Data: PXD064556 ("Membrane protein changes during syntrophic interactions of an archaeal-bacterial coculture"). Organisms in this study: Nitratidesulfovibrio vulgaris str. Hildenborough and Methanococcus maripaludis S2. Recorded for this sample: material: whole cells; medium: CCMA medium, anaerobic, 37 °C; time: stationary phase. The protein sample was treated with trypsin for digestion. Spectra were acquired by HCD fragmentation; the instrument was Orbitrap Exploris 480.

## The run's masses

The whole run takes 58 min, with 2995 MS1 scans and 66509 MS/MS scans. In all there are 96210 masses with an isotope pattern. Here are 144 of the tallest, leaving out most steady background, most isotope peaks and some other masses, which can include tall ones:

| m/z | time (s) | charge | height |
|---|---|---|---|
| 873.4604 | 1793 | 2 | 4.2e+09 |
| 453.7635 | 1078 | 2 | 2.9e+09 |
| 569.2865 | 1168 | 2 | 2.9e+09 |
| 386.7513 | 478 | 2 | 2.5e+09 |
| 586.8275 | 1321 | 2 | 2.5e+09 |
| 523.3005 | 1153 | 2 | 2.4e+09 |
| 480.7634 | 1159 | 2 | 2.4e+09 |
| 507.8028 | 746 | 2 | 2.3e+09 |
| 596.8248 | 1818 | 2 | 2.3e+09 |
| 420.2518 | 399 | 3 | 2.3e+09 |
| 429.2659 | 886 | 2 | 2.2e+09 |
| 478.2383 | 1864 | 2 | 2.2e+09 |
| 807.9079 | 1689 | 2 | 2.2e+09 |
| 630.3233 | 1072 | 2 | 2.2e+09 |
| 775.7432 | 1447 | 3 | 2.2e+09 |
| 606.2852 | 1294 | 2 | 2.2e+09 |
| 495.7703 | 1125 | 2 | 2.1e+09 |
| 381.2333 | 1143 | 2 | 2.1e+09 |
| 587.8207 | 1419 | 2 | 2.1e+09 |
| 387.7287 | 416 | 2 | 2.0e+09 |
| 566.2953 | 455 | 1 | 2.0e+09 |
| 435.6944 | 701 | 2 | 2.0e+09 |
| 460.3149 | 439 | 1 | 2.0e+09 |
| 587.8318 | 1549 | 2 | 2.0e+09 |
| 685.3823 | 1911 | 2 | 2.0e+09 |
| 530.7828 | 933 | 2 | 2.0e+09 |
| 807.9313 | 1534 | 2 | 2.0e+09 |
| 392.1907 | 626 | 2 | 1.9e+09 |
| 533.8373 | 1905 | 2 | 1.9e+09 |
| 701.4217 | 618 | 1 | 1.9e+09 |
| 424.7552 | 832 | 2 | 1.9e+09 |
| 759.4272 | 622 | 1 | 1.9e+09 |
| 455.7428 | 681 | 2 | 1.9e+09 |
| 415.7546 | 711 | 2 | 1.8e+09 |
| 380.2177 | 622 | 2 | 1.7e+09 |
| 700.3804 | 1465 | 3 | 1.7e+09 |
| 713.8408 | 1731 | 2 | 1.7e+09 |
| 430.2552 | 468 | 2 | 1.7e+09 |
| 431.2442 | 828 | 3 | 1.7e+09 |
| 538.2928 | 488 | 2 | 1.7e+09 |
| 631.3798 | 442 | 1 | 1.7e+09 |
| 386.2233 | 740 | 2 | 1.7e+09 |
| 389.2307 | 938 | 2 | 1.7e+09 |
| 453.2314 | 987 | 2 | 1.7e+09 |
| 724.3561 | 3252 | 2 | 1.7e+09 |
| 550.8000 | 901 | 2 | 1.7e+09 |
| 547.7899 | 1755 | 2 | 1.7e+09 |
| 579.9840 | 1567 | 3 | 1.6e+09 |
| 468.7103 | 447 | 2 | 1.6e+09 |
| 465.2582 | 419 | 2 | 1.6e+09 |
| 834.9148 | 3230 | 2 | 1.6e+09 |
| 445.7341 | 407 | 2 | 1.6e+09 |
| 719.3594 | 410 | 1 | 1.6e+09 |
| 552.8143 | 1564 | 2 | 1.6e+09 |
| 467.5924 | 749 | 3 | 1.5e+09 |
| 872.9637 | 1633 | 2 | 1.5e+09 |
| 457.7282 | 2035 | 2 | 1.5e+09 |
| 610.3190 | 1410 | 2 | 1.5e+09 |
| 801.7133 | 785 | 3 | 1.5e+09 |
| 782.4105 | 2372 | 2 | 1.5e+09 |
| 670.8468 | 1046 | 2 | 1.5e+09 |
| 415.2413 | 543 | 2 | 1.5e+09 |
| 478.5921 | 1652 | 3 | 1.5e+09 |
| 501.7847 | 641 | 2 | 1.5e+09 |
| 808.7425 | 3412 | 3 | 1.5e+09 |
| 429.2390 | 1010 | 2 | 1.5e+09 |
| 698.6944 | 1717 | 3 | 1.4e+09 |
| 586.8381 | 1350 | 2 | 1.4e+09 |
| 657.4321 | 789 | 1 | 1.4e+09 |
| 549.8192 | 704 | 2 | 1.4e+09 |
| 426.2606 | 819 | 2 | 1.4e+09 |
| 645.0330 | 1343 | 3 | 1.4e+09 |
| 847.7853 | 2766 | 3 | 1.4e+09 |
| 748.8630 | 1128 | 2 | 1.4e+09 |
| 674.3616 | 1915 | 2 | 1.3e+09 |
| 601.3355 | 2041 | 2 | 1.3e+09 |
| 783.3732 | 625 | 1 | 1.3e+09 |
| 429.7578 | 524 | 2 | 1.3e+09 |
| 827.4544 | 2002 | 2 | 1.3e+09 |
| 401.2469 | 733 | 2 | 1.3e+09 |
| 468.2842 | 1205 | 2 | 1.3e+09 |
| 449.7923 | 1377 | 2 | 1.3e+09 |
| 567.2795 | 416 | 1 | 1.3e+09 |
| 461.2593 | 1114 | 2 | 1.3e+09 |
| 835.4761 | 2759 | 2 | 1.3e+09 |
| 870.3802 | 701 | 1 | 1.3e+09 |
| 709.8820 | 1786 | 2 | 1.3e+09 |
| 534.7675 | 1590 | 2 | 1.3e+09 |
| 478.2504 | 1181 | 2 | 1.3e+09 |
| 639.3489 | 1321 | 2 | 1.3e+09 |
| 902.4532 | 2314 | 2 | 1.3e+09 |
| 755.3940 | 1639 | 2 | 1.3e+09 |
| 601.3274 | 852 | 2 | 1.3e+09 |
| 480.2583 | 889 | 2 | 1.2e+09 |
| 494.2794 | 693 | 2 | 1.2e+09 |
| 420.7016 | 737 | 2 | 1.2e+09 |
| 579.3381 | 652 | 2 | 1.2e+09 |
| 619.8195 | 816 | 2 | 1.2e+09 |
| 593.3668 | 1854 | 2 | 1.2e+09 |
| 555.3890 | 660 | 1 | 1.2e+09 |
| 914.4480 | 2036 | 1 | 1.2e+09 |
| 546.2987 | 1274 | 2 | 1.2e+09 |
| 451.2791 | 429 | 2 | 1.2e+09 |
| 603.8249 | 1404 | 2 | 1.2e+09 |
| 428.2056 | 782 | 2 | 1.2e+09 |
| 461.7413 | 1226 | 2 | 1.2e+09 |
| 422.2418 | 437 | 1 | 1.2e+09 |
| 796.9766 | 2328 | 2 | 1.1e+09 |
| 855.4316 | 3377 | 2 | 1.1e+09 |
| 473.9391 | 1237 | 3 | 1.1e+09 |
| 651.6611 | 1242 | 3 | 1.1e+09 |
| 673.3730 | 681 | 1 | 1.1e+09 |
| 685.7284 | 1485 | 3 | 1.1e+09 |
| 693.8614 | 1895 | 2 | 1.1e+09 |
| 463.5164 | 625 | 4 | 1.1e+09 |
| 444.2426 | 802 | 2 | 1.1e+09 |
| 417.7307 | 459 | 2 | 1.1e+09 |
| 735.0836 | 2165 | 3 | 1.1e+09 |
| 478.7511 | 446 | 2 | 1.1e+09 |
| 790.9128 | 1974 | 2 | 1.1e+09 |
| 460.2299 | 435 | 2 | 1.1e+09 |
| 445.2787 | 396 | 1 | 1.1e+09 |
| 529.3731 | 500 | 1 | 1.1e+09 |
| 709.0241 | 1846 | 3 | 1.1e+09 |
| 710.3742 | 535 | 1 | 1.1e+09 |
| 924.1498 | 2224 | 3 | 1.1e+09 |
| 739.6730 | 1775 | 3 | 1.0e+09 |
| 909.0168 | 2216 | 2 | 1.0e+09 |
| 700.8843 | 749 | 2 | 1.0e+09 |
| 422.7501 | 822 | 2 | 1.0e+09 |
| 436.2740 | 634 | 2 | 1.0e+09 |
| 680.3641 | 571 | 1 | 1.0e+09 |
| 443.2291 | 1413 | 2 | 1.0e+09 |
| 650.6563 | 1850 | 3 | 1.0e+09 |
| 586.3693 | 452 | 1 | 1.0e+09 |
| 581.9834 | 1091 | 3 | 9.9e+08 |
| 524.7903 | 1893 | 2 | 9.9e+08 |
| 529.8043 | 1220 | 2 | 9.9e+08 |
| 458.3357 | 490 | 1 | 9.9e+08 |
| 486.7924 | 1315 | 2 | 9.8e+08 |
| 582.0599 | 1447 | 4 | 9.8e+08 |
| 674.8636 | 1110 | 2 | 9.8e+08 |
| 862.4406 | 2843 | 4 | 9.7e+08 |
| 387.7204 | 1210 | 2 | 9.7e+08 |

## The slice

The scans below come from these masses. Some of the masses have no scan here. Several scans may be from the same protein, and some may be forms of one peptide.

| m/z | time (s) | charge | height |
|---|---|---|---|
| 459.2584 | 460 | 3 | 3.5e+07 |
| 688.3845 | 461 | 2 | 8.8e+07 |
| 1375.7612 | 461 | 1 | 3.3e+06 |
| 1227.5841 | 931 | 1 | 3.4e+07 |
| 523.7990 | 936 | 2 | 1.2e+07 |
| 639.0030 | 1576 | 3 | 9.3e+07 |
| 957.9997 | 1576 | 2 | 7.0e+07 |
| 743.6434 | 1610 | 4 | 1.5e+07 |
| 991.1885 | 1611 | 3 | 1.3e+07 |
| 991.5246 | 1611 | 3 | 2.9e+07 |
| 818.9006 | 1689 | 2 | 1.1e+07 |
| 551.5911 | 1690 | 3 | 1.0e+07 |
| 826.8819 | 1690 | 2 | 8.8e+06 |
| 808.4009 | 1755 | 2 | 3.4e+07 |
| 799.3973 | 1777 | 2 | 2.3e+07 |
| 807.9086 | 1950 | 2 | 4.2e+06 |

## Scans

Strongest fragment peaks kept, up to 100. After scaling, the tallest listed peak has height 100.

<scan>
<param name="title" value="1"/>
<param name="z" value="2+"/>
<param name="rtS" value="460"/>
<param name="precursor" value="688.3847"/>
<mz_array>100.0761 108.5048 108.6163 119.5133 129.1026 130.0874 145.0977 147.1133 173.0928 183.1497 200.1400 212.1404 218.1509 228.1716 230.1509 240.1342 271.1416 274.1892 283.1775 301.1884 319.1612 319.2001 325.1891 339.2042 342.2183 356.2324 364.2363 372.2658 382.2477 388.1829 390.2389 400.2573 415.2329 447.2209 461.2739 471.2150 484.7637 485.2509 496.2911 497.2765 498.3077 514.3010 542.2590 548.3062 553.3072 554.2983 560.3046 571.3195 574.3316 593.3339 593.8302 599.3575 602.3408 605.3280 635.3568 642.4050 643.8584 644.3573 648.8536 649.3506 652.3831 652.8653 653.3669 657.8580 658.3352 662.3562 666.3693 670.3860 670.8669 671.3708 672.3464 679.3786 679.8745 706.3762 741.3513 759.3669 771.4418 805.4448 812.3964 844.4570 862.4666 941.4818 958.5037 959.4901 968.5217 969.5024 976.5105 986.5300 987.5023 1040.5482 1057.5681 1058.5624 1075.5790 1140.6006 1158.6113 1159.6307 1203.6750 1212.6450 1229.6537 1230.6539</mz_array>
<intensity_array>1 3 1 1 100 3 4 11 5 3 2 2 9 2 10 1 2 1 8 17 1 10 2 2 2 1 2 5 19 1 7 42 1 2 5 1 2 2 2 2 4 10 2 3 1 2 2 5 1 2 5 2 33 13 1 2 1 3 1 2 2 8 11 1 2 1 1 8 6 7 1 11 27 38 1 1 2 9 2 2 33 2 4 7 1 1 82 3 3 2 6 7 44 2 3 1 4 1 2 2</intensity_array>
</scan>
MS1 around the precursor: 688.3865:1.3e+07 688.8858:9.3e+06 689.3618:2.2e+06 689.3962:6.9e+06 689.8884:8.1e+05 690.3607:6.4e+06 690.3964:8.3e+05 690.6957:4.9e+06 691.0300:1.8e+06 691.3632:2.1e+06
What each peak is:
147.1133 → y1 +K
218.1509 → y2 +A
319.2001 → y3 +T
390.2389 → y4 +A
461.2739 → y5 +A
548.3062 → y6 +S
605.3280 → y7 +G
706.3762 → y8 +T
805.4448 → y9 +V
862.4666 → y10 +G
976.5105 → y11 +N
1075.5790 → y12 +V
1203.6750 → y13 +K
602.3408 → y13²⁺
652.8653 → y14²⁺ +T
173.0928 → b2 +AT
301.1884 → b3 +K
400.2573 → b4 +V
514.3010 → b5 +N
571.3195 → b6 +G
670.3860 → b7 +V
771.4418 → b8 +T
986.5300 → b11 +GSA
1057.5681 → b12 +A
1158.6113 → b13 +T
1229.6537 → b14 +A
129.1026 → y1-H2O
130.0874 → y1-NH3
200.1400 → y2-H2O
844.4570 → y10-H2O
958.5037 → y11-H2O
959.4901 → y11-NH3
593.3339 → y13-H2O²⁺
593.8302 → y13-NH3²⁺
643.8584 → y14-H2O²⁺
644.3573 → y14-NH3²⁺
283.1775 → b3-H2O
382.2477 → b4-H2O
496.2911 → b5-H2O
497.2765 → b5-NH3
553.3072 → b6-H2O
554.2983 → b6-NH3
652.3831 → b7-H2O
653.3669 → b7-NH3
968.5217 → b11-H2O
969.5024 → b11-NH3
484.7637 → b11-H2O²⁺
485.2509 → b11-NH3²⁺
1040.5482 → b12-NH3
1140.6006 → b13-H2O
145.0977 → a2
679.3786 → parent-H2O²⁺
679.8745 → parent-NH3²⁺
212.1404 → int TK-H2O
228.1716 → int KV
230.1509 → int TK
271.1416 → int VNG
1058.5624 → b12 iso1
1230.6539 → b14 iso1
Sequences that fit:
* ATKVNGVTGSAATAK (0.99)
Source protein: Phosphate-binding protein (pstS, Q728X5, Nitratidesulfovibrio vulgaris)

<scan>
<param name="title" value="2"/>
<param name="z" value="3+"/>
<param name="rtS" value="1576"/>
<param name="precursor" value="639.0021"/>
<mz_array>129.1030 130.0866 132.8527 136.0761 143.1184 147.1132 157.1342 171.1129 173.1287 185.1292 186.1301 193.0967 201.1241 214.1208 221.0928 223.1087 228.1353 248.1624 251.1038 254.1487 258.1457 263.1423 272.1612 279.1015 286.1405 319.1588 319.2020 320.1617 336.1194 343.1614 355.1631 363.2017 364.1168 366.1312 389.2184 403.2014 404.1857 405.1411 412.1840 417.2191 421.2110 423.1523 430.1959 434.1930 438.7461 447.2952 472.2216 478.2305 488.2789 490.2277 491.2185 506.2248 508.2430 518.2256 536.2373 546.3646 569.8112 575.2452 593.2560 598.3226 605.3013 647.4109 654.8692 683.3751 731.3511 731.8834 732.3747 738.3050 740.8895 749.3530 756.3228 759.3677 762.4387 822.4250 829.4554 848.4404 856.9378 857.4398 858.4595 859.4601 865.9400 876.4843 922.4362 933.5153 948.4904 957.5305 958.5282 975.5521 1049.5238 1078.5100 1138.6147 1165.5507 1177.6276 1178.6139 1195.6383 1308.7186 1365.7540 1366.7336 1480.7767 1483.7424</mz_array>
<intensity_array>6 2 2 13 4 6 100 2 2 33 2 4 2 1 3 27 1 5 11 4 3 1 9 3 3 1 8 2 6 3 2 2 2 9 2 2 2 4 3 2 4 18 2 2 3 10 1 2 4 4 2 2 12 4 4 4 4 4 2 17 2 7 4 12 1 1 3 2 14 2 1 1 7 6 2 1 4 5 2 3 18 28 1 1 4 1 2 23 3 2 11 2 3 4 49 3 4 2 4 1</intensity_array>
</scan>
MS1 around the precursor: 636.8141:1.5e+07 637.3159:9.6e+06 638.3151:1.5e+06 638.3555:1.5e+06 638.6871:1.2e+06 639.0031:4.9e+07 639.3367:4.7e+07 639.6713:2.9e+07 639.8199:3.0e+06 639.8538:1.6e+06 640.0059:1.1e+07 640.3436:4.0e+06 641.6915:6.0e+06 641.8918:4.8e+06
What each peak is:
147.1132 → y1 +K
248.1624 → y2 +T
319.2020 → y3 +A
447.2952 → y4 +K
546.3646 → y5 +V
647.4109 → y6 +T
762.4387 → y7 +D
876.4843 → y8 +N
438.7461 → y8²⁺
975.5521 → y9 +V
488.2789 → y9²⁺
1138.6147 → y10 +Y
569.8112 → y10²⁺
1195.6383 → y11 +G
598.3226 → y11²⁺
1308.7186 → y12 +I
654.8692 → y12²⁺
1365.7540 → y13 +G
683.3751 → y13²⁺
1480.7767 → y14 +D
740.8895 → y14²⁺
822.4250 → y15²⁺ +Y
865.9400 → y16²⁺ +S
185.1292 → b2 +AI
272.1612 → b3 +S
129.1030 → y1-H2O
130.0866 → y1-NH3
859.4601 → y8-NH3
958.5282 → y9-NH3
1177.6276 → y11-H2O
1178.6139 → y11-NH3
731.8834 → y14-H2O²⁺
732.3747 → y14-NH3²⁺
856.9378 → y16-H2O²⁺
254.1487 → b3-H2O
417.2191 → b4-H2O
759.3677 → b8-H2O
922.4362 → b9-H2O
157.1342 → a2
143.1184 → int GI-CO
171.1129 → int GI
173.1287 → int IS-CO
193.0967 → int GY-CO
201.1241 → int IS
214.1208 → int VN
221.0928 → int GY
223.1087 → int SY-CO
228.1353 → int GIG
251.1038 → int SY
263.1423 → int YV
279.1015 → int YD
286.1405 → int DGI
320.1617 → int GYV
336.1194 → int YDG
343.1614 → int DGIG
366.1312 → int SYD
423.1523 → int SYDG
430.1959 → int VNDT
136.0761 → imm Y
186.1301 → b2 iso1
857.4398 → y16-H2O²⁺ iso1
Sequences that fit:
* AISYDGIGYVNDTVKATK (0.99)
Source protein: Phosphate-binding protein (pstS, Q728X5, Nitratidesulfovibrio vulgaris)

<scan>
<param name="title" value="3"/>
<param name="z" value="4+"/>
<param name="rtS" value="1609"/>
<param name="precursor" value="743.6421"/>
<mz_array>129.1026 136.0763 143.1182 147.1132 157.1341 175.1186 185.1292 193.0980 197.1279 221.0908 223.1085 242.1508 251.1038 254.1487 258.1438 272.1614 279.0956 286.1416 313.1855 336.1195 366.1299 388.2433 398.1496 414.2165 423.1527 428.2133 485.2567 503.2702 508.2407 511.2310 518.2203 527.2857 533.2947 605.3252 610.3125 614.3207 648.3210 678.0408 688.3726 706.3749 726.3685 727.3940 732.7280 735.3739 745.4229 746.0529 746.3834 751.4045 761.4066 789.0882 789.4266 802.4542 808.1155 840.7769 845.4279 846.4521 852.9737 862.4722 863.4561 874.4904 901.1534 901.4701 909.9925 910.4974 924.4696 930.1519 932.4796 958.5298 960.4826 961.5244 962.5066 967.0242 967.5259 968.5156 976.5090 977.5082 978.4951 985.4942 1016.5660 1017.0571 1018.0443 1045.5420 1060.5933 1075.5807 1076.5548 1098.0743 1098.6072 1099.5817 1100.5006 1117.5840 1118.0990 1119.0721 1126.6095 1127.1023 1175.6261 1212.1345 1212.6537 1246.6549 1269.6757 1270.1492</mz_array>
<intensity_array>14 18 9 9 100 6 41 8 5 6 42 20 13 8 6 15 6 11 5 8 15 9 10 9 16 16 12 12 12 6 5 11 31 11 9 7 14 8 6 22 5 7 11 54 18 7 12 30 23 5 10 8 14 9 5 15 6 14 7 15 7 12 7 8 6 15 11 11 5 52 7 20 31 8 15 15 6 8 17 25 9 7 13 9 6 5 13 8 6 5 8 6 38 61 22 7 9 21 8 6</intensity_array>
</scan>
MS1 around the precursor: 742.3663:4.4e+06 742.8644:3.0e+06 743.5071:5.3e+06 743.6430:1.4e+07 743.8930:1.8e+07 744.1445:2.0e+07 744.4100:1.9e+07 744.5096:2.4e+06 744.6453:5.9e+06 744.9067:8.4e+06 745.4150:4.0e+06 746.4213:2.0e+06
Against scan 2, the neutral mass is about 1056.55 Da heavier. Recurring here: that scan's b2, b3 and y1. Moved by the same mass, divided by the ion's charge: scan 2's y8²⁺ to 967.0242 (y20²⁺ here), y9²⁺ to 1016.5660 (y21²⁺ here), y10²⁺ to 1098.0743 (y22²⁺ here), y11²⁺ to 1126.6095 (y23²⁺ here).
What each peak is:
147.1132 → y1 +K
605.3252 → y7
706.3749 → y8 +T
862.4722 → y10 +GV
976.5090 → y11 +N
1075.5807 → y12 +V
688.3726 → y15²⁺ +ATK
909.9925 → y19²⁺
967.0242 → y20²⁺ +N
1016.5660 → y21²⁺ +V
678.0408 → y21³⁺
1098.0743 → y22²⁺ +Y
1126.6095 → y23²⁺ +G
751.4045 → y23³⁺
789.0882 → y24³⁺ +I
808.1155 → y25³⁺ +G
846.4521 → y26³⁺ +D
185.1292 → b2 +AI
272.1614 → b3 +S
129.1026 → y1-H2O
845.4279 → y10-NH3
901.4701 → y19-NH3²⁺
1117.5840 → y23-H2O²⁺
1118.0990 → y23-NH3²⁺
254.1487 → b3-H2O
157.1341 → a2
258.1438 → int GVT
286.1416 → int DGI
336.1195 → int YDG
366.1299 → int SYD
423.1527 → int SYDG
136.0763 → imm Y
789.4266 → y24³⁺ iso1
910.4974 → y19²⁺ iso1
967.5259 → y20²⁺ iso1
977.5082 → y11 iso1
1127.1023 → y23²⁺ iso1
Sequences that fit:
* AISYDGIGYVNDTVKATKVNGVTGSAATAK (0.99)
Source protein: Phosphate-binding protein (pstS, Q728X5, Nitratidesulfovibrio vulgaris)
Another precursor seems to contribute: AAVADVSLIDPSTTK (2+), giving b3 242.1508, b4 313.1855, b5 428.2133, b6 527.2857, y5 533.2947, b7 614.3207, y6 648.3210, y7 761.4066, y8 874.4904, y9 961.5244, y10 1060.5933, y11 1175.6261, y12 1246.6549

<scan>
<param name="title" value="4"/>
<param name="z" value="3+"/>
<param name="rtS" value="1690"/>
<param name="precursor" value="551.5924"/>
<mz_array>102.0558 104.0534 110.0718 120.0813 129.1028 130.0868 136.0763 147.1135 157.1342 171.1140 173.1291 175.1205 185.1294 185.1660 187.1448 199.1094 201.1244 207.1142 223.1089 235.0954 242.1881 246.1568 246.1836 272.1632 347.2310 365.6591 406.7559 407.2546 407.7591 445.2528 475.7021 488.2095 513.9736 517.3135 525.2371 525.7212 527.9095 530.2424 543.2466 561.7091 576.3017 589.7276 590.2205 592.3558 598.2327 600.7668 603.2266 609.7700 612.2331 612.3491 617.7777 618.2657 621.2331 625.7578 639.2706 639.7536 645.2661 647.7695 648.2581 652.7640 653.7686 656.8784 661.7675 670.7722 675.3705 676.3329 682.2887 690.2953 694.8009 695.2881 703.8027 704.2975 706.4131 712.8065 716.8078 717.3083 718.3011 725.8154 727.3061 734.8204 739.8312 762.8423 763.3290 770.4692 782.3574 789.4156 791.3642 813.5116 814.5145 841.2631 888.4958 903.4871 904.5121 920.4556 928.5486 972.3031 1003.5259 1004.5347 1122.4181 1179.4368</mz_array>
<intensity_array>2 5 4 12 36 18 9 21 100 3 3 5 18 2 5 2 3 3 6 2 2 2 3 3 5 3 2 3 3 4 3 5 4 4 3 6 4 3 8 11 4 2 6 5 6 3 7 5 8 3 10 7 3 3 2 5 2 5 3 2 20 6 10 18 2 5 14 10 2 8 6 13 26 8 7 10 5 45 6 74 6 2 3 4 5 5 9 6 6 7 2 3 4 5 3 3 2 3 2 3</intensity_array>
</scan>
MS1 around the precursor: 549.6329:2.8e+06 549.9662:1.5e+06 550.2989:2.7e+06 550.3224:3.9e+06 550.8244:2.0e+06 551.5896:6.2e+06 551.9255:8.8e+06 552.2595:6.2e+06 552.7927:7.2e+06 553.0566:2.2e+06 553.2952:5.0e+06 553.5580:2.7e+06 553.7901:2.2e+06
Compared with scan 2, this peptide measures about 262.23 Da lighter. Shared peaks include that scan's b2, b3 and y1. Shifted by that mass, divided by the ion's charge: scan 2's y14²⁺ to 609.7700 (y11²⁺ here), y16²⁺ to 734.8204 (y13²⁺ here).
What each peak is:
147.1135 → y1 +K
246.1836 → y2 +V
347.2310 → y3 +T
576.3017 → y5 +ND
675.3705 → y6 +V
609.7700 → y11²⁺
734.8204 → y13²⁺ +SY
791.3642 → y14²⁺ +I
527.9095 → y14³⁺
185.1294 → b2 +AI
272.1632 → b3 +S
129.1028 → y1-H2O
130.0868 → y1-NH3
600.7668 → y11-H2O²⁺
725.8154 → y13-H2O²⁺
782.3574 → y14-H2O²⁺
157.1342 → a2
171.1140 → int GI
173.1291 → int IS-CO
201.1244 → int IS
136.0763 → imm Y
Sequences that fit:
* AISYDGIGYVNDTVK, carrying a calcium ion in place of two protons (+37.947 Da) at an undetermined site (0.90)
Source protein: Phosphate-binding protein (pstS, Q728X5, Nitratidesulfovibrio vulgaris)

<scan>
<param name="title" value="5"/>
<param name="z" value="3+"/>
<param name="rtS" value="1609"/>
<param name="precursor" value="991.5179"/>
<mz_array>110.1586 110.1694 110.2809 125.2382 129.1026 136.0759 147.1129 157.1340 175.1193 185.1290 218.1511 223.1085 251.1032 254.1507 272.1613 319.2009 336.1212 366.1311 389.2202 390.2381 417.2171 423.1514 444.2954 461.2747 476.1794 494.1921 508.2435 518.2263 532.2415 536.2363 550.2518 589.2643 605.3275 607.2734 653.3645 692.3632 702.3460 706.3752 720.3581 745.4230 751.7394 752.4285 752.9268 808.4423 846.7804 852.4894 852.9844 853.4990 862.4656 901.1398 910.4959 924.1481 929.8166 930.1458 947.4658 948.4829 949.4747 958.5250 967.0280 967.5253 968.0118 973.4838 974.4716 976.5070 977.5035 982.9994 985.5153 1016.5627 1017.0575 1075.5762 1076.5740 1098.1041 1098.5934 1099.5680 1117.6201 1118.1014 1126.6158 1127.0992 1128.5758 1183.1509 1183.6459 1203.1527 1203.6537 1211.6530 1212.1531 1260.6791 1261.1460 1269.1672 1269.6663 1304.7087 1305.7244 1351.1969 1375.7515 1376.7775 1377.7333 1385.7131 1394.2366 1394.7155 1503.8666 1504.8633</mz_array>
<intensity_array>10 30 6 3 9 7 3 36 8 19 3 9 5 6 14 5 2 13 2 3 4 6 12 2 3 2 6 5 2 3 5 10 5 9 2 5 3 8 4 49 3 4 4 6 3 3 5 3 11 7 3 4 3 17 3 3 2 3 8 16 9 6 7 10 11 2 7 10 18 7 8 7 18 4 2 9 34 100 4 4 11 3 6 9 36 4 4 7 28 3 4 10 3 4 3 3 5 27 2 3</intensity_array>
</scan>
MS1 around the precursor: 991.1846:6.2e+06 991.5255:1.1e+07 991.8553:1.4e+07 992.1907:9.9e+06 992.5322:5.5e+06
Against scan 3, the neutral mass is about 0.99 Da heavier. Shared peaks include that scan's b2, b3, y1, y7, y8, y10, y11 and y12. Moved by the same mass, divided by the ion's charge: that scan's y20²⁺ to 967.5253, y21²⁺ to 1017.0575, y22²⁺ to 1098.5934, y23²⁺ to 1127.0992.
What each peak is:
147.1129 → y1 +K
218.1511 → y2 +A
319.2009 → y3 +T
390.2381 → y4 +A
461.2747 → y5 +A
605.3275 → y7 +GS
706.3752 → y8 +T
862.4656 → y10 +GV
976.5070 → y11 +N
1075.5762 → y12 +V
1203.6537 → y13 +K
1304.7087 → y14 +T
1375.7515 → y15 +A
1503.8666 → y16 +K
752.4285 → y16²⁺
852.4894 → y18²⁺ +TV
967.5253 → y20²⁺ +N[Deamidated]D
1017.0575 → y21²⁺ +V
1098.5934 → y22²⁺ +Y
1127.0992 → y23²⁺ +G
1183.6459 → y24²⁺ +I
1212.1531 → y25²⁺ +G
1269.6663 → y26²⁺ +D
1351.1969 → y27²⁺ +Y
1394.7155 → y28²⁺ +S
930.1458 → y28³⁺
185.1290 → b2 +AI
272.1613 → b3 +S
550.2518 → b5 +YD
607.2734 → b6 +G
720.3581 → b7 +I
949.4747 → b18²⁺
129.1026 → y1-H2O
958.5250 → y20-H2O²⁺
1118.1014 → y23-H2O²⁺
1203.1527 → y25-H2O²⁺
1261.1460 → y26-NH3²⁺
1385.7131 → y28-H2O²⁺
254.1507 → b3-H2O
417.2171 → b4-H2O
532.2415 → b5-H2O
589.2643 → b6-H2O
702.3460 → b7-H2O
157.1340 → a2
692.3632 → a7
985.5153 → parent-H2O³⁺
223.1085 → int SY-CO
251.1032 → int SY
336.1212 → int YDG
366.1311 → int SYD
423.1514 → int SYDG
136.0759 → imm Y
752.9268 → y16²⁺ iso1
852.9844 → y18²⁺ iso1
977.5035 → y11 iso1
1076.5740 → y12 iso1
1504.8633 → y16 iso1
Sequences that fit:
* AISYDGIGYVN[Deamidated]DTVKATKVNGVTGSAATAK (0.60)
Source protein: Phosphate-binding protein (pstS, Q728X5, Nitratidesulfovibrio vulgaris), if the peptide is right

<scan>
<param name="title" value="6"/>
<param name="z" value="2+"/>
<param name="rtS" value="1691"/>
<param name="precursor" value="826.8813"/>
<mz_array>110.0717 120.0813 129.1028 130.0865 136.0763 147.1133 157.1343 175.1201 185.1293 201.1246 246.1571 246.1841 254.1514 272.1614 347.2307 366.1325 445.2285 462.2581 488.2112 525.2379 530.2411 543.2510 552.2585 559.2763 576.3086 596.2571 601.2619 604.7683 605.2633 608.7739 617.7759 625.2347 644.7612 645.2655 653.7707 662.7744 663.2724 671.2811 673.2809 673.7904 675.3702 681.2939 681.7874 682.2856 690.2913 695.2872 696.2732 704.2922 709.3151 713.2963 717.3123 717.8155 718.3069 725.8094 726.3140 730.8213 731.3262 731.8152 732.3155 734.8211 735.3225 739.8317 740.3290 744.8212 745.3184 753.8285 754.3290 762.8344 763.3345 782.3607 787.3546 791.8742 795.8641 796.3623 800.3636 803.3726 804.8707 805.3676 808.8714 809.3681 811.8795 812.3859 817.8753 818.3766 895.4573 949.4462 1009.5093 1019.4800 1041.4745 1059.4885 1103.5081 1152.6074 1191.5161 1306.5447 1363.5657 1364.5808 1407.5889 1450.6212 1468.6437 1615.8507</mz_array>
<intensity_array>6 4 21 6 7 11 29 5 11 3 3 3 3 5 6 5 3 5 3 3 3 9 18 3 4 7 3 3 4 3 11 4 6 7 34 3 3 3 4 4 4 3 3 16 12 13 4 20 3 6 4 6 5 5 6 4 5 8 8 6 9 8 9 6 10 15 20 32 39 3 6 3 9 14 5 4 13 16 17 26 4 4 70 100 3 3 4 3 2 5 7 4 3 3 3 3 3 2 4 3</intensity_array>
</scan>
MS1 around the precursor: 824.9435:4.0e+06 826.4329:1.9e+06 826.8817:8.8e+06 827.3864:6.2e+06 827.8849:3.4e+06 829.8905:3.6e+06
The same neutral mass and time as scan 4, whose b2, b3, y2, y3, y5, y6 and y13²⁺ recur. So this is probably the same peptide, although on its own this scan gives no match.
What each peak is: none made
Sequences that fit: unknown

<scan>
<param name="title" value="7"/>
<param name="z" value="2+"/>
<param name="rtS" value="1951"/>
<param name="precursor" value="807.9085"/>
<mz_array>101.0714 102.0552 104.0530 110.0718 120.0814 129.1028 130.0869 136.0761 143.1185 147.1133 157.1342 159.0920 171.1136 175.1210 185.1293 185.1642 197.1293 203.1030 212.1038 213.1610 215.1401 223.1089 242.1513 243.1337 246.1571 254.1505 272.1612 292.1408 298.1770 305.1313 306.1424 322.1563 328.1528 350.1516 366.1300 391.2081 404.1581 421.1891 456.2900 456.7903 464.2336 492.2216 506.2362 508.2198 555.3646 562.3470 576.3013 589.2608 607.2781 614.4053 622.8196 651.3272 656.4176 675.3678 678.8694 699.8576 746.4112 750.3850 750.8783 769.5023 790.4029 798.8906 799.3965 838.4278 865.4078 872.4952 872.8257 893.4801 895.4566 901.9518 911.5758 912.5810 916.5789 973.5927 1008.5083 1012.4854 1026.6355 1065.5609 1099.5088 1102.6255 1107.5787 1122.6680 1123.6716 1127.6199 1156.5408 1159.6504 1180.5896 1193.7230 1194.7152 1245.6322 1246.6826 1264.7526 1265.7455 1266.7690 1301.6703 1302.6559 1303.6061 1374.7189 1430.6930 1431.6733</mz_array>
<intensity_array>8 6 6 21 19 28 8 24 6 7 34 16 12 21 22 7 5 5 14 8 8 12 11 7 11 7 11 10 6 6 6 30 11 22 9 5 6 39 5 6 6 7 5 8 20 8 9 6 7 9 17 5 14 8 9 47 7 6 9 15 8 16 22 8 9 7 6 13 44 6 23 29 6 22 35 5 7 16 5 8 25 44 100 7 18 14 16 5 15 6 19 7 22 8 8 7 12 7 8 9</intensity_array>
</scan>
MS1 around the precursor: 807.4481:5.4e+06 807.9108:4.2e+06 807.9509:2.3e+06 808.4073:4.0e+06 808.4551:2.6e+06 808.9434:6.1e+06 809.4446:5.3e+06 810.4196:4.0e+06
Compared with scan 4, the neutral mass is about 37.95 Da lighter. The peaks in common include that scan's b2, b3, y1, y5 and y6.
What each peak is:
147.1133 → y1 +K
576.3013 → y5
675.3678 → y6 +V
838.4278 → y7 +Y
895.4566 → y8 +G
1065.5609 → y10 +GI
1180.5896 → y11 +D
1430.6930 → y13 +SY
185.1293 → b2 +AI
272.1612 → b3 +S
607.2781 → b6 +YDG
129.1028 → y1-H2O
130.0869 → y1-NH3
254.1505 → b3-H2O
589.2608 → b6-H2O
157.1342 → a2
799.3965 → parent-NH3²⁺
136.0761 → imm Y
Sequences that fit:
* AISYDGIGYVNDTVK (0.99)
Source protein: Phosphate-binding protein (pstS, Q728X5, Nitratidesulfovibrio vulgaris)
Another precursor seems to contribute: WYAAPNPTVGAVLVR (2+), giving y1 175.1210, b2 350.1516, b3 421.1891, y6 614.4053, y9 911.5758, y11 1122.6680

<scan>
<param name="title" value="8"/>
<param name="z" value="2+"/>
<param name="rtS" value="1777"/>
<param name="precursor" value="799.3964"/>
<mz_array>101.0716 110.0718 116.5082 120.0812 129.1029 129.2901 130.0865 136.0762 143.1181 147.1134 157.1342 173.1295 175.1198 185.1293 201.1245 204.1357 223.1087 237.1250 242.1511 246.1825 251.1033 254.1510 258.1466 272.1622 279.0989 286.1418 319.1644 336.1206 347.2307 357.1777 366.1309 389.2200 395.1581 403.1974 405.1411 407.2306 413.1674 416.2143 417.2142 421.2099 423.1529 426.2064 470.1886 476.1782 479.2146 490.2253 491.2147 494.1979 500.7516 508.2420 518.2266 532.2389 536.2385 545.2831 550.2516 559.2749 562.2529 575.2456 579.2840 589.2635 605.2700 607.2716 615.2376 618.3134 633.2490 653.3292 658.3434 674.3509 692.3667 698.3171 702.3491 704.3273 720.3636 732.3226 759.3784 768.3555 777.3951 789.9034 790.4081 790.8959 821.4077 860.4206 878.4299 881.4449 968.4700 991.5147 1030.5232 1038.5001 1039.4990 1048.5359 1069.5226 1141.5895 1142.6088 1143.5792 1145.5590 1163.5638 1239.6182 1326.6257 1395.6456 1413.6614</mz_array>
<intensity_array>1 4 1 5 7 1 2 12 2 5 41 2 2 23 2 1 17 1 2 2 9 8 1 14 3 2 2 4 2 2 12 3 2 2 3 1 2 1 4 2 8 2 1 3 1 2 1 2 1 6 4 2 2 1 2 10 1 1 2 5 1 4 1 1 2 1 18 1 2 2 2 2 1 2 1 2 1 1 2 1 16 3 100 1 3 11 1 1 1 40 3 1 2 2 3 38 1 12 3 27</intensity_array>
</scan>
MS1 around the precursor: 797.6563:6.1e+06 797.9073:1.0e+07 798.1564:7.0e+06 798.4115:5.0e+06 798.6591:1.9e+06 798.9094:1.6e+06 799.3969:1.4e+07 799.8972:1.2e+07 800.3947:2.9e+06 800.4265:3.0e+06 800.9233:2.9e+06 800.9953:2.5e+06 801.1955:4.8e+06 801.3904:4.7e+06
Relative to scan 7, the neutral mass is about 17.02 Da lighter. The peaks in common include scan 7's b2, b3, b6 and y1. Shifted by that mass: scan 7's y5 to 559.2749, y6 to 658.3434, y7 to 821.4077, y8 to 878.4299, y10 to 1048.5359.
What each peak is:
147.1134 → y1 +K
246.1825 → y2 +V
347.2307 → y3 +T
559.2749 → y5 +N[Ammonia-loss]D
658.3434 → y6 +V
821.4077 → y7 +Y
878.4299 → y8 +G
991.5147 → y9 +I
1048.5359 → y10 +G
1163.5638 → y11 +D
1326.6257 → y12 +Y
1413.6614 → y13 +S
185.1293 → b2 +AI
272.1622 → b3 +S
550.2516 → b5 +YD
607.2716 → b6 +G
720.3636 → b7 +I
129.1029 → y1-H2O
130.0865 → y1-NH3
860.4206 → y8-H2O
1030.5232 → y10-H2O
1145.5590 → y11-H2O
1395.6456 → y13-H2O
254.1510 → b3-H2O
417.2142 → b4-H2O
532.2389 → b5-H2O
589.2635 → b6-H2O
702.3491 → b7-H2O
157.1342 → a2
579.2840 → a6
692.3667 → a7
173.1295 → int IS-CO
201.1245 → int IS
223.1087 → int SY-CO
251.1033 → int SY
279.0989 → int YD
286.1418 → int DGI
336.1206 → int YDG
366.1309 → int SYD
413.1674 → int VN[Ammonia-loss]DT
423.1529 → int SYDG
479.2146 → int ISYD
136.0762 → imm Y
Sequences that fit:
* AISYDGIGYVN[Ammonia-loss]DTVK (0.75)
Source protein: Phosphate-binding protein (pstS, Q728X5, Nitratidesulfovibrio vulgaris), if the peptide is right

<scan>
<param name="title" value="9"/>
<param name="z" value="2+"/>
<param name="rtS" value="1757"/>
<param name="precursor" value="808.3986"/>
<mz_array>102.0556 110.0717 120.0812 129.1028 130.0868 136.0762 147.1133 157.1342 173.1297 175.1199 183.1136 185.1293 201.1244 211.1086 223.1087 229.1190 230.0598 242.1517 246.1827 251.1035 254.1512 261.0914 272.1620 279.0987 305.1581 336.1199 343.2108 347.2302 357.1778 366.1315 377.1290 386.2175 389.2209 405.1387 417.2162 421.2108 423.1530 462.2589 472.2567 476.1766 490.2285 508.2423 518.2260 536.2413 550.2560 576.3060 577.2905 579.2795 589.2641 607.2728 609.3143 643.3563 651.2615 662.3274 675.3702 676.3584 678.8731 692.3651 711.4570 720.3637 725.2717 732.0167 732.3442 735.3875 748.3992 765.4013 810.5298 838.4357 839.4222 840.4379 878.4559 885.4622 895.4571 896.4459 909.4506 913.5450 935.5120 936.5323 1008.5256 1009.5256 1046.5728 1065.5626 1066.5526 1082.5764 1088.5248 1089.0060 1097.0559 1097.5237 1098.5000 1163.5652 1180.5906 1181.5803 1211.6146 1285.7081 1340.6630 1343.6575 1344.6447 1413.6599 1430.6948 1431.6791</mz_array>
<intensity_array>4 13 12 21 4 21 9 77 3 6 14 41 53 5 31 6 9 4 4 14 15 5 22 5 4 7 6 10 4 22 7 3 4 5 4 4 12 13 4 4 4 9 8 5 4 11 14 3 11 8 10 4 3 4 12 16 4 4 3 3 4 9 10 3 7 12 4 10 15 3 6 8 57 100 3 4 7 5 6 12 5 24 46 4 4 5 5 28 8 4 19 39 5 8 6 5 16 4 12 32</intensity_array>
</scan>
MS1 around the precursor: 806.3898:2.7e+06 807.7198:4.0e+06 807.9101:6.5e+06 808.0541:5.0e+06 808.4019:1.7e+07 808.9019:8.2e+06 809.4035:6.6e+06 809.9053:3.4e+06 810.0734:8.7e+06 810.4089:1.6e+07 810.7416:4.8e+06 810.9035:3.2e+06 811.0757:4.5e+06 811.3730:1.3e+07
Compared with scan 7, the neutral mass is about 0.98 Da heavier. Recurring here: scan 7's b2, b3, b6 and y1. Shifted by that mass: that scan's y5 to 577.2905, y6 to 676.3584, y7 to 839.4222, y8 to 896.4459, y10 to 1066.5526.
What each peak is:
147.1133 → y1 +K
246.1827 → y2 +V
347.2302 → y3 +T
462.2589 → y4 +D
577.2905 → y5 +N[Deamidated]
676.3584 → y6 +V
839.4222 → y7 +Y
896.4459 → y8 +G
1009.5256 → y9 +I
1066.5526 → y10 +G
1181.5803 → y11 +D
1344.6447 → y12 +Y
1431.6791 → y13 +S
185.1293 → b2 +AI
272.1620 → b3 +S
550.2560 → b5 +YD
607.2728 → b6 +G
720.3637 → b7 +I
129.1028 → y1-H2O
130.0868 → y1-NH3
1163.5652 → y11-H2O
1413.6599 → y13-H2O
254.1512 → b3-H2O
417.2162 → b4-H2O
589.2641 → b6-H2O
157.1342 → a2
579.2795 → a6
692.3651 → a7
173.1297 → int IS-CO
183.1136 → int IS-H2O
201.1244 → int IS
223.1087 → int SY-CO
251.1035 → int SY
279.0987 → int YD
336.1199 → int YDG
366.1315 → int SYD
423.1530 → int SYDG
136.0762 → imm Y
Sequences that fit:
* AISYDGIGYVN[Deamidated]DTVK (0.98)
Source protein: Phosphate-binding protein (pstS, Q728X5, Nitratidesulfovibrio vulgaris)

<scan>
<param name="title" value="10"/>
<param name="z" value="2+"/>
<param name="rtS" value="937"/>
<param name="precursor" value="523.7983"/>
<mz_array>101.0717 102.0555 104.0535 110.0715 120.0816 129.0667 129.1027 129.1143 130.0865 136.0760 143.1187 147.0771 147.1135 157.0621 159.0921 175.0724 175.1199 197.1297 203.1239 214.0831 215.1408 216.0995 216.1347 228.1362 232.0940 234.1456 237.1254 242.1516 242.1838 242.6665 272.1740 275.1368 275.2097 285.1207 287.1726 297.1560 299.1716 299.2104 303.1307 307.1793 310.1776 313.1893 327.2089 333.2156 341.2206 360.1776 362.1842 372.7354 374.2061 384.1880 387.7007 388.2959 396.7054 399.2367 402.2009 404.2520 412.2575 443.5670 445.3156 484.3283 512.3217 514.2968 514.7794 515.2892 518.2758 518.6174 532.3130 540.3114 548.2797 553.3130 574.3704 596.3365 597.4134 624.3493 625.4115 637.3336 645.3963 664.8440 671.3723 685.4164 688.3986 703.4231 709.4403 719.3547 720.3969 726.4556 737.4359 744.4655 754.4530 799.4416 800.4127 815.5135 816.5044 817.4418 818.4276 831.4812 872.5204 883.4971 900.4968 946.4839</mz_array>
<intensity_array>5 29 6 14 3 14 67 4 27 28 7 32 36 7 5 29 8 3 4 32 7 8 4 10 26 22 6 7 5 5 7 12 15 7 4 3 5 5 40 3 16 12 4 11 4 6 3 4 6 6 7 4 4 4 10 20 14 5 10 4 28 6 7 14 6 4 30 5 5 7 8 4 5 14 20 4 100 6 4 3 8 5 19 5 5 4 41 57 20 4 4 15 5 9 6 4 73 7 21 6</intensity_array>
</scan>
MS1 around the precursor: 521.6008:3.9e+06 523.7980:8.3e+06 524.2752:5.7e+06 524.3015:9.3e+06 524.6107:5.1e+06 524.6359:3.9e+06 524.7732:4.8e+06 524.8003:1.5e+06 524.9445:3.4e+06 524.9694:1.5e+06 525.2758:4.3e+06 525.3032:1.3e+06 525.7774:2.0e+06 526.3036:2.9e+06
What each peak is:
147.1135 → y1 +K
234.1456 → y2 +S
333.2156 → y3 +V
404.2520 → y4 +A
532.3130 → y5 +Q
645.3963 → y6 +L
744.4655 → y7 +V
372.7354 → y7²⁺
872.5204 → y9 +GA
175.0724 → b2 +SS
232.0940 → b3 +G
303.1307 → b4 +A
402.2009 → b5 +V
515.2892 → b6 +L
129.1027 → y1-H2O
130.0865 → y1-NH3
216.1347 → y2-H2O
514.2968 → y5-H2O
726.4556 → y7-H2O
157.0621 → b2-H2O
214.0831 → b3-H2O
285.1207 → b4-H2O
384.1880 → b5-H2O
147.0771 → a2
275.1368 → a4
374.2061 → a5
129.0667 → int GA
216.0995 → int SGA
228.1362 → int GAV
242.1516 → int LQ
299.1716 → int QAV
313.1893 → int LQA
341.2206 → int VLQ
412.2575 → int AVLQ
101.0717 → imm Q
Sequences that fit:
* SSGAVLQAVSK (0.99)
Source protein: Phosphate-binding protein (pstS, Q728X5, Nitratidesulfovibrio vulgaris)

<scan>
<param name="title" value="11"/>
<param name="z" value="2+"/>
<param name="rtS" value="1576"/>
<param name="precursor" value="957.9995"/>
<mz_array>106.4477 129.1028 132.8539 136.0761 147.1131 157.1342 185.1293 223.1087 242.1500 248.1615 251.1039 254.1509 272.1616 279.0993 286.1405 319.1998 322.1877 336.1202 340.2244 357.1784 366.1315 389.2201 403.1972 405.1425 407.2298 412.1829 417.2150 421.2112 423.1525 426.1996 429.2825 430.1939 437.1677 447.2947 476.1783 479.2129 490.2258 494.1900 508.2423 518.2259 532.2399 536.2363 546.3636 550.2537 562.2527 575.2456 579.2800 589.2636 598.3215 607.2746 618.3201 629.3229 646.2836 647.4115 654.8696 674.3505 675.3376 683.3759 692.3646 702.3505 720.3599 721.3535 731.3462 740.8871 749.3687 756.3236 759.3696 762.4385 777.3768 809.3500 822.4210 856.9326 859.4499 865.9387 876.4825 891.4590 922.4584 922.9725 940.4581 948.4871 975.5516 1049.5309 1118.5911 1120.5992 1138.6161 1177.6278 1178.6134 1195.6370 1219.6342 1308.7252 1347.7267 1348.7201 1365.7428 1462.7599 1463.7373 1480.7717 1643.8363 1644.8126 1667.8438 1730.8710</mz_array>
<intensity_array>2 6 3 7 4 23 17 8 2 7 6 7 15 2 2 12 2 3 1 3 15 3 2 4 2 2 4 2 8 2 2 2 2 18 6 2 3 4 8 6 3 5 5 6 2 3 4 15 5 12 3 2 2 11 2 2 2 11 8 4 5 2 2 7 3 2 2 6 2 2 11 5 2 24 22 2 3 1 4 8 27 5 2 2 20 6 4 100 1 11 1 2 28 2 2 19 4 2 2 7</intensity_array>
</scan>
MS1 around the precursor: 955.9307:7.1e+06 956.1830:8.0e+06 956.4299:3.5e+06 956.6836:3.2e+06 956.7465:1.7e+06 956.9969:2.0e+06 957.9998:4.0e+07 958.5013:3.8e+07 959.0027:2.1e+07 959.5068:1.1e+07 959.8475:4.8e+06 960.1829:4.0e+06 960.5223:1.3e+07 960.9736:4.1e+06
The same neutral mass as scan 2, in a different charge state and at about the same time. Shared peaks include scan 2's y12, y12²⁺, y13, y13²⁺, y14, y14²⁺, y15²⁺ and y16²⁺.
What each peak is:
147.1131 → y1 +K
248.1615 → y2 +T
319.1998 → y3 +A
447.2947 → y4 +K
546.3636 → y5 +V
647.4115 → y6 +T
762.4385 → y7 +D
876.4825 → y8 +N
975.5516 → y9 +V
1138.6161 → y10 +Y
1195.6370 → y11 +G
598.3215 → y11²⁺
1308.7252 → y12 +I
654.8696 → y12²⁺
1365.7428 → y13 +G
683.3759 → y13²⁺
1480.7717 → y14 +D
740.8871 → y14²⁺
1643.8363 → y15 +Y
822.4210 → y15²⁺
1730.8710 → y16 +S
865.9387 → y16²⁺
185.1293 → b2 +AI
272.1616 → b3 +S
550.2537 → b5 +YD
607.2746 → b6 +G
720.3599 → b7 +I
777.3768 → b8 +G
1667.8438 → b16
129.1028 → y1-H2O
429.2825 → y4-H2O
859.4499 → y8-NH3
1120.5992 → y10-H2O
1177.6278 → y11-H2O
1178.6134 → y11-NH3
1347.7267 → y13-H2O
1348.7201 → y13-NH3
1462.7599 → y14-H2O
1463.7373 → y14-NH3
856.9326 → y16-H2O²⁺
254.1509 → b3-H2O
417.2150 → b4-H2O
532.2399 → b5-H2O
589.2636 → b6-H2O
702.3505 → b7-H2O
759.3696 → b8-H2O
157.1342 → a2
579.2800 → a6
692.3646 → a7
223.1087 → int SY-CO
251.1039 → int SY
279.0993 → int YD
286.1405 → int DGI
336.1202 → int YDG
366.1315 → int SYD
423.1525 → int SYDG
430.1939 → int VNDT
479.2129 → int ISYD
136.0761 → imm Y
Sequences that fit:
* AISYDGIGYVNDTVKATK (0.99)
Source protein: Phosphate-binding protein (pstS, Q728X5, Nitratidesulfovibrio vulgaris)

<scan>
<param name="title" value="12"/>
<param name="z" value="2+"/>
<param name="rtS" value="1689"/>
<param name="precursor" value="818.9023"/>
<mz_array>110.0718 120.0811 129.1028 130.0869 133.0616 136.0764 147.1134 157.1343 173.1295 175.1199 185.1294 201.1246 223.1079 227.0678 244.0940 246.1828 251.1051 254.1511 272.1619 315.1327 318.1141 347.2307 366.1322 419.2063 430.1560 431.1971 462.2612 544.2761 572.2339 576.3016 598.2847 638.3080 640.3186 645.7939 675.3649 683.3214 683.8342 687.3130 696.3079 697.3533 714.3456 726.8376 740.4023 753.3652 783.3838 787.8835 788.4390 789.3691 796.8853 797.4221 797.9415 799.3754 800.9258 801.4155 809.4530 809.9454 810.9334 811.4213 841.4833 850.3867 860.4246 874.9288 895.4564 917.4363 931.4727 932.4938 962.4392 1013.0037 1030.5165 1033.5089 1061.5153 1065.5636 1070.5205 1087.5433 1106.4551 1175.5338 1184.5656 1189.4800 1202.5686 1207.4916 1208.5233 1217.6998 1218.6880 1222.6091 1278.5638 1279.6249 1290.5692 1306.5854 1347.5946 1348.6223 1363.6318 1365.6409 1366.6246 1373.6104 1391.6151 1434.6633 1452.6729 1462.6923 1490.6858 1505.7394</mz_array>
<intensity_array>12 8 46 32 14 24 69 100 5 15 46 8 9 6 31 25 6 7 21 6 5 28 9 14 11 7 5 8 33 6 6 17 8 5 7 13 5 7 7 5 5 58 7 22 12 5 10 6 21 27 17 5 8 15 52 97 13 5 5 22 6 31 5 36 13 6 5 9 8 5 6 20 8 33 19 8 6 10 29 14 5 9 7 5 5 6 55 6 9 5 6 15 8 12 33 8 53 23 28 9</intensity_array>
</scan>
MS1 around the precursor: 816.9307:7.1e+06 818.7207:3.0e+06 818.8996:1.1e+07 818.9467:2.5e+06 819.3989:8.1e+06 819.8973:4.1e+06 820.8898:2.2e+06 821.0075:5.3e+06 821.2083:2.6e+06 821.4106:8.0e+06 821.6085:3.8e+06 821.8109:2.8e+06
What each peak is: none made
Sequences that fit: no confident match

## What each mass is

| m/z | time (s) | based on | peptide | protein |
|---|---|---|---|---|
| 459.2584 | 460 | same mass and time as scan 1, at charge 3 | ATKVNGVTGSAATAK | pstS |
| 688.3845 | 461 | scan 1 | ATKVNGVTGSAATAK | pstS |
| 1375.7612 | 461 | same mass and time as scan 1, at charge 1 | ATKVNGVTGSAATAK | pstS |
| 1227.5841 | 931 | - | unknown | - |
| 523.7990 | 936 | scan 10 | SSGAVLQAVSK | pstS |
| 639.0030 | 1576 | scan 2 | AISYDGIGYVNDTVKATK | pstS |
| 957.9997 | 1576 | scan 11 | AISYDGIGYVNDTVKATK | pstS |
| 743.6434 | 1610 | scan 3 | AISYDGIGYVNDTVKATKVNGVTGSAATAK | pstS |
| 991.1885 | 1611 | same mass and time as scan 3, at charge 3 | AISYDGIGYVNDTVKATKVNGVTGSAATAK | pstS |
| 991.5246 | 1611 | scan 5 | AISYDGIGYVN[Deamidated]DTVKATKVNGVTGSAATAK (uncertain) | pstS, if the peptide is right |
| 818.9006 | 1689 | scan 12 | unknown | - |
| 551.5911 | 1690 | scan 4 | AISYDGIGYVNDTVK and a calcium ion in place of two protons (+37.947 Da), position not fixed by the fragments | pstS |
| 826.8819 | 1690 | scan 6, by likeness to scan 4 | AISYDGIGYVNDTVK and a calcium ion in place of two protons (+37.947 Da), position not fixed by the fragments | pstS |
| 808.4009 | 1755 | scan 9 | AISYDGIGYVN[Deamidated]DTVK | pstS |
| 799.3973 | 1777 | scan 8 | AISYDGIGYVN[Ammonia-loss]DTVK (uncertain) | pstS, if the peptide is right |
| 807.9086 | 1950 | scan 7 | AISYDGIGYVNDTVK | pstS |

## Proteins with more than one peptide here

- Scans 1, 2, 3, 4, 7, 9, 10 and 11: 5 peptides of Phosphate-binding protein (pstS, Q728X5, Nitratidesulfovibrio vulgaris). These scans cover residues 180-190 and 194-223 of its 270 residues. Scans 5 and 8 may belong here too.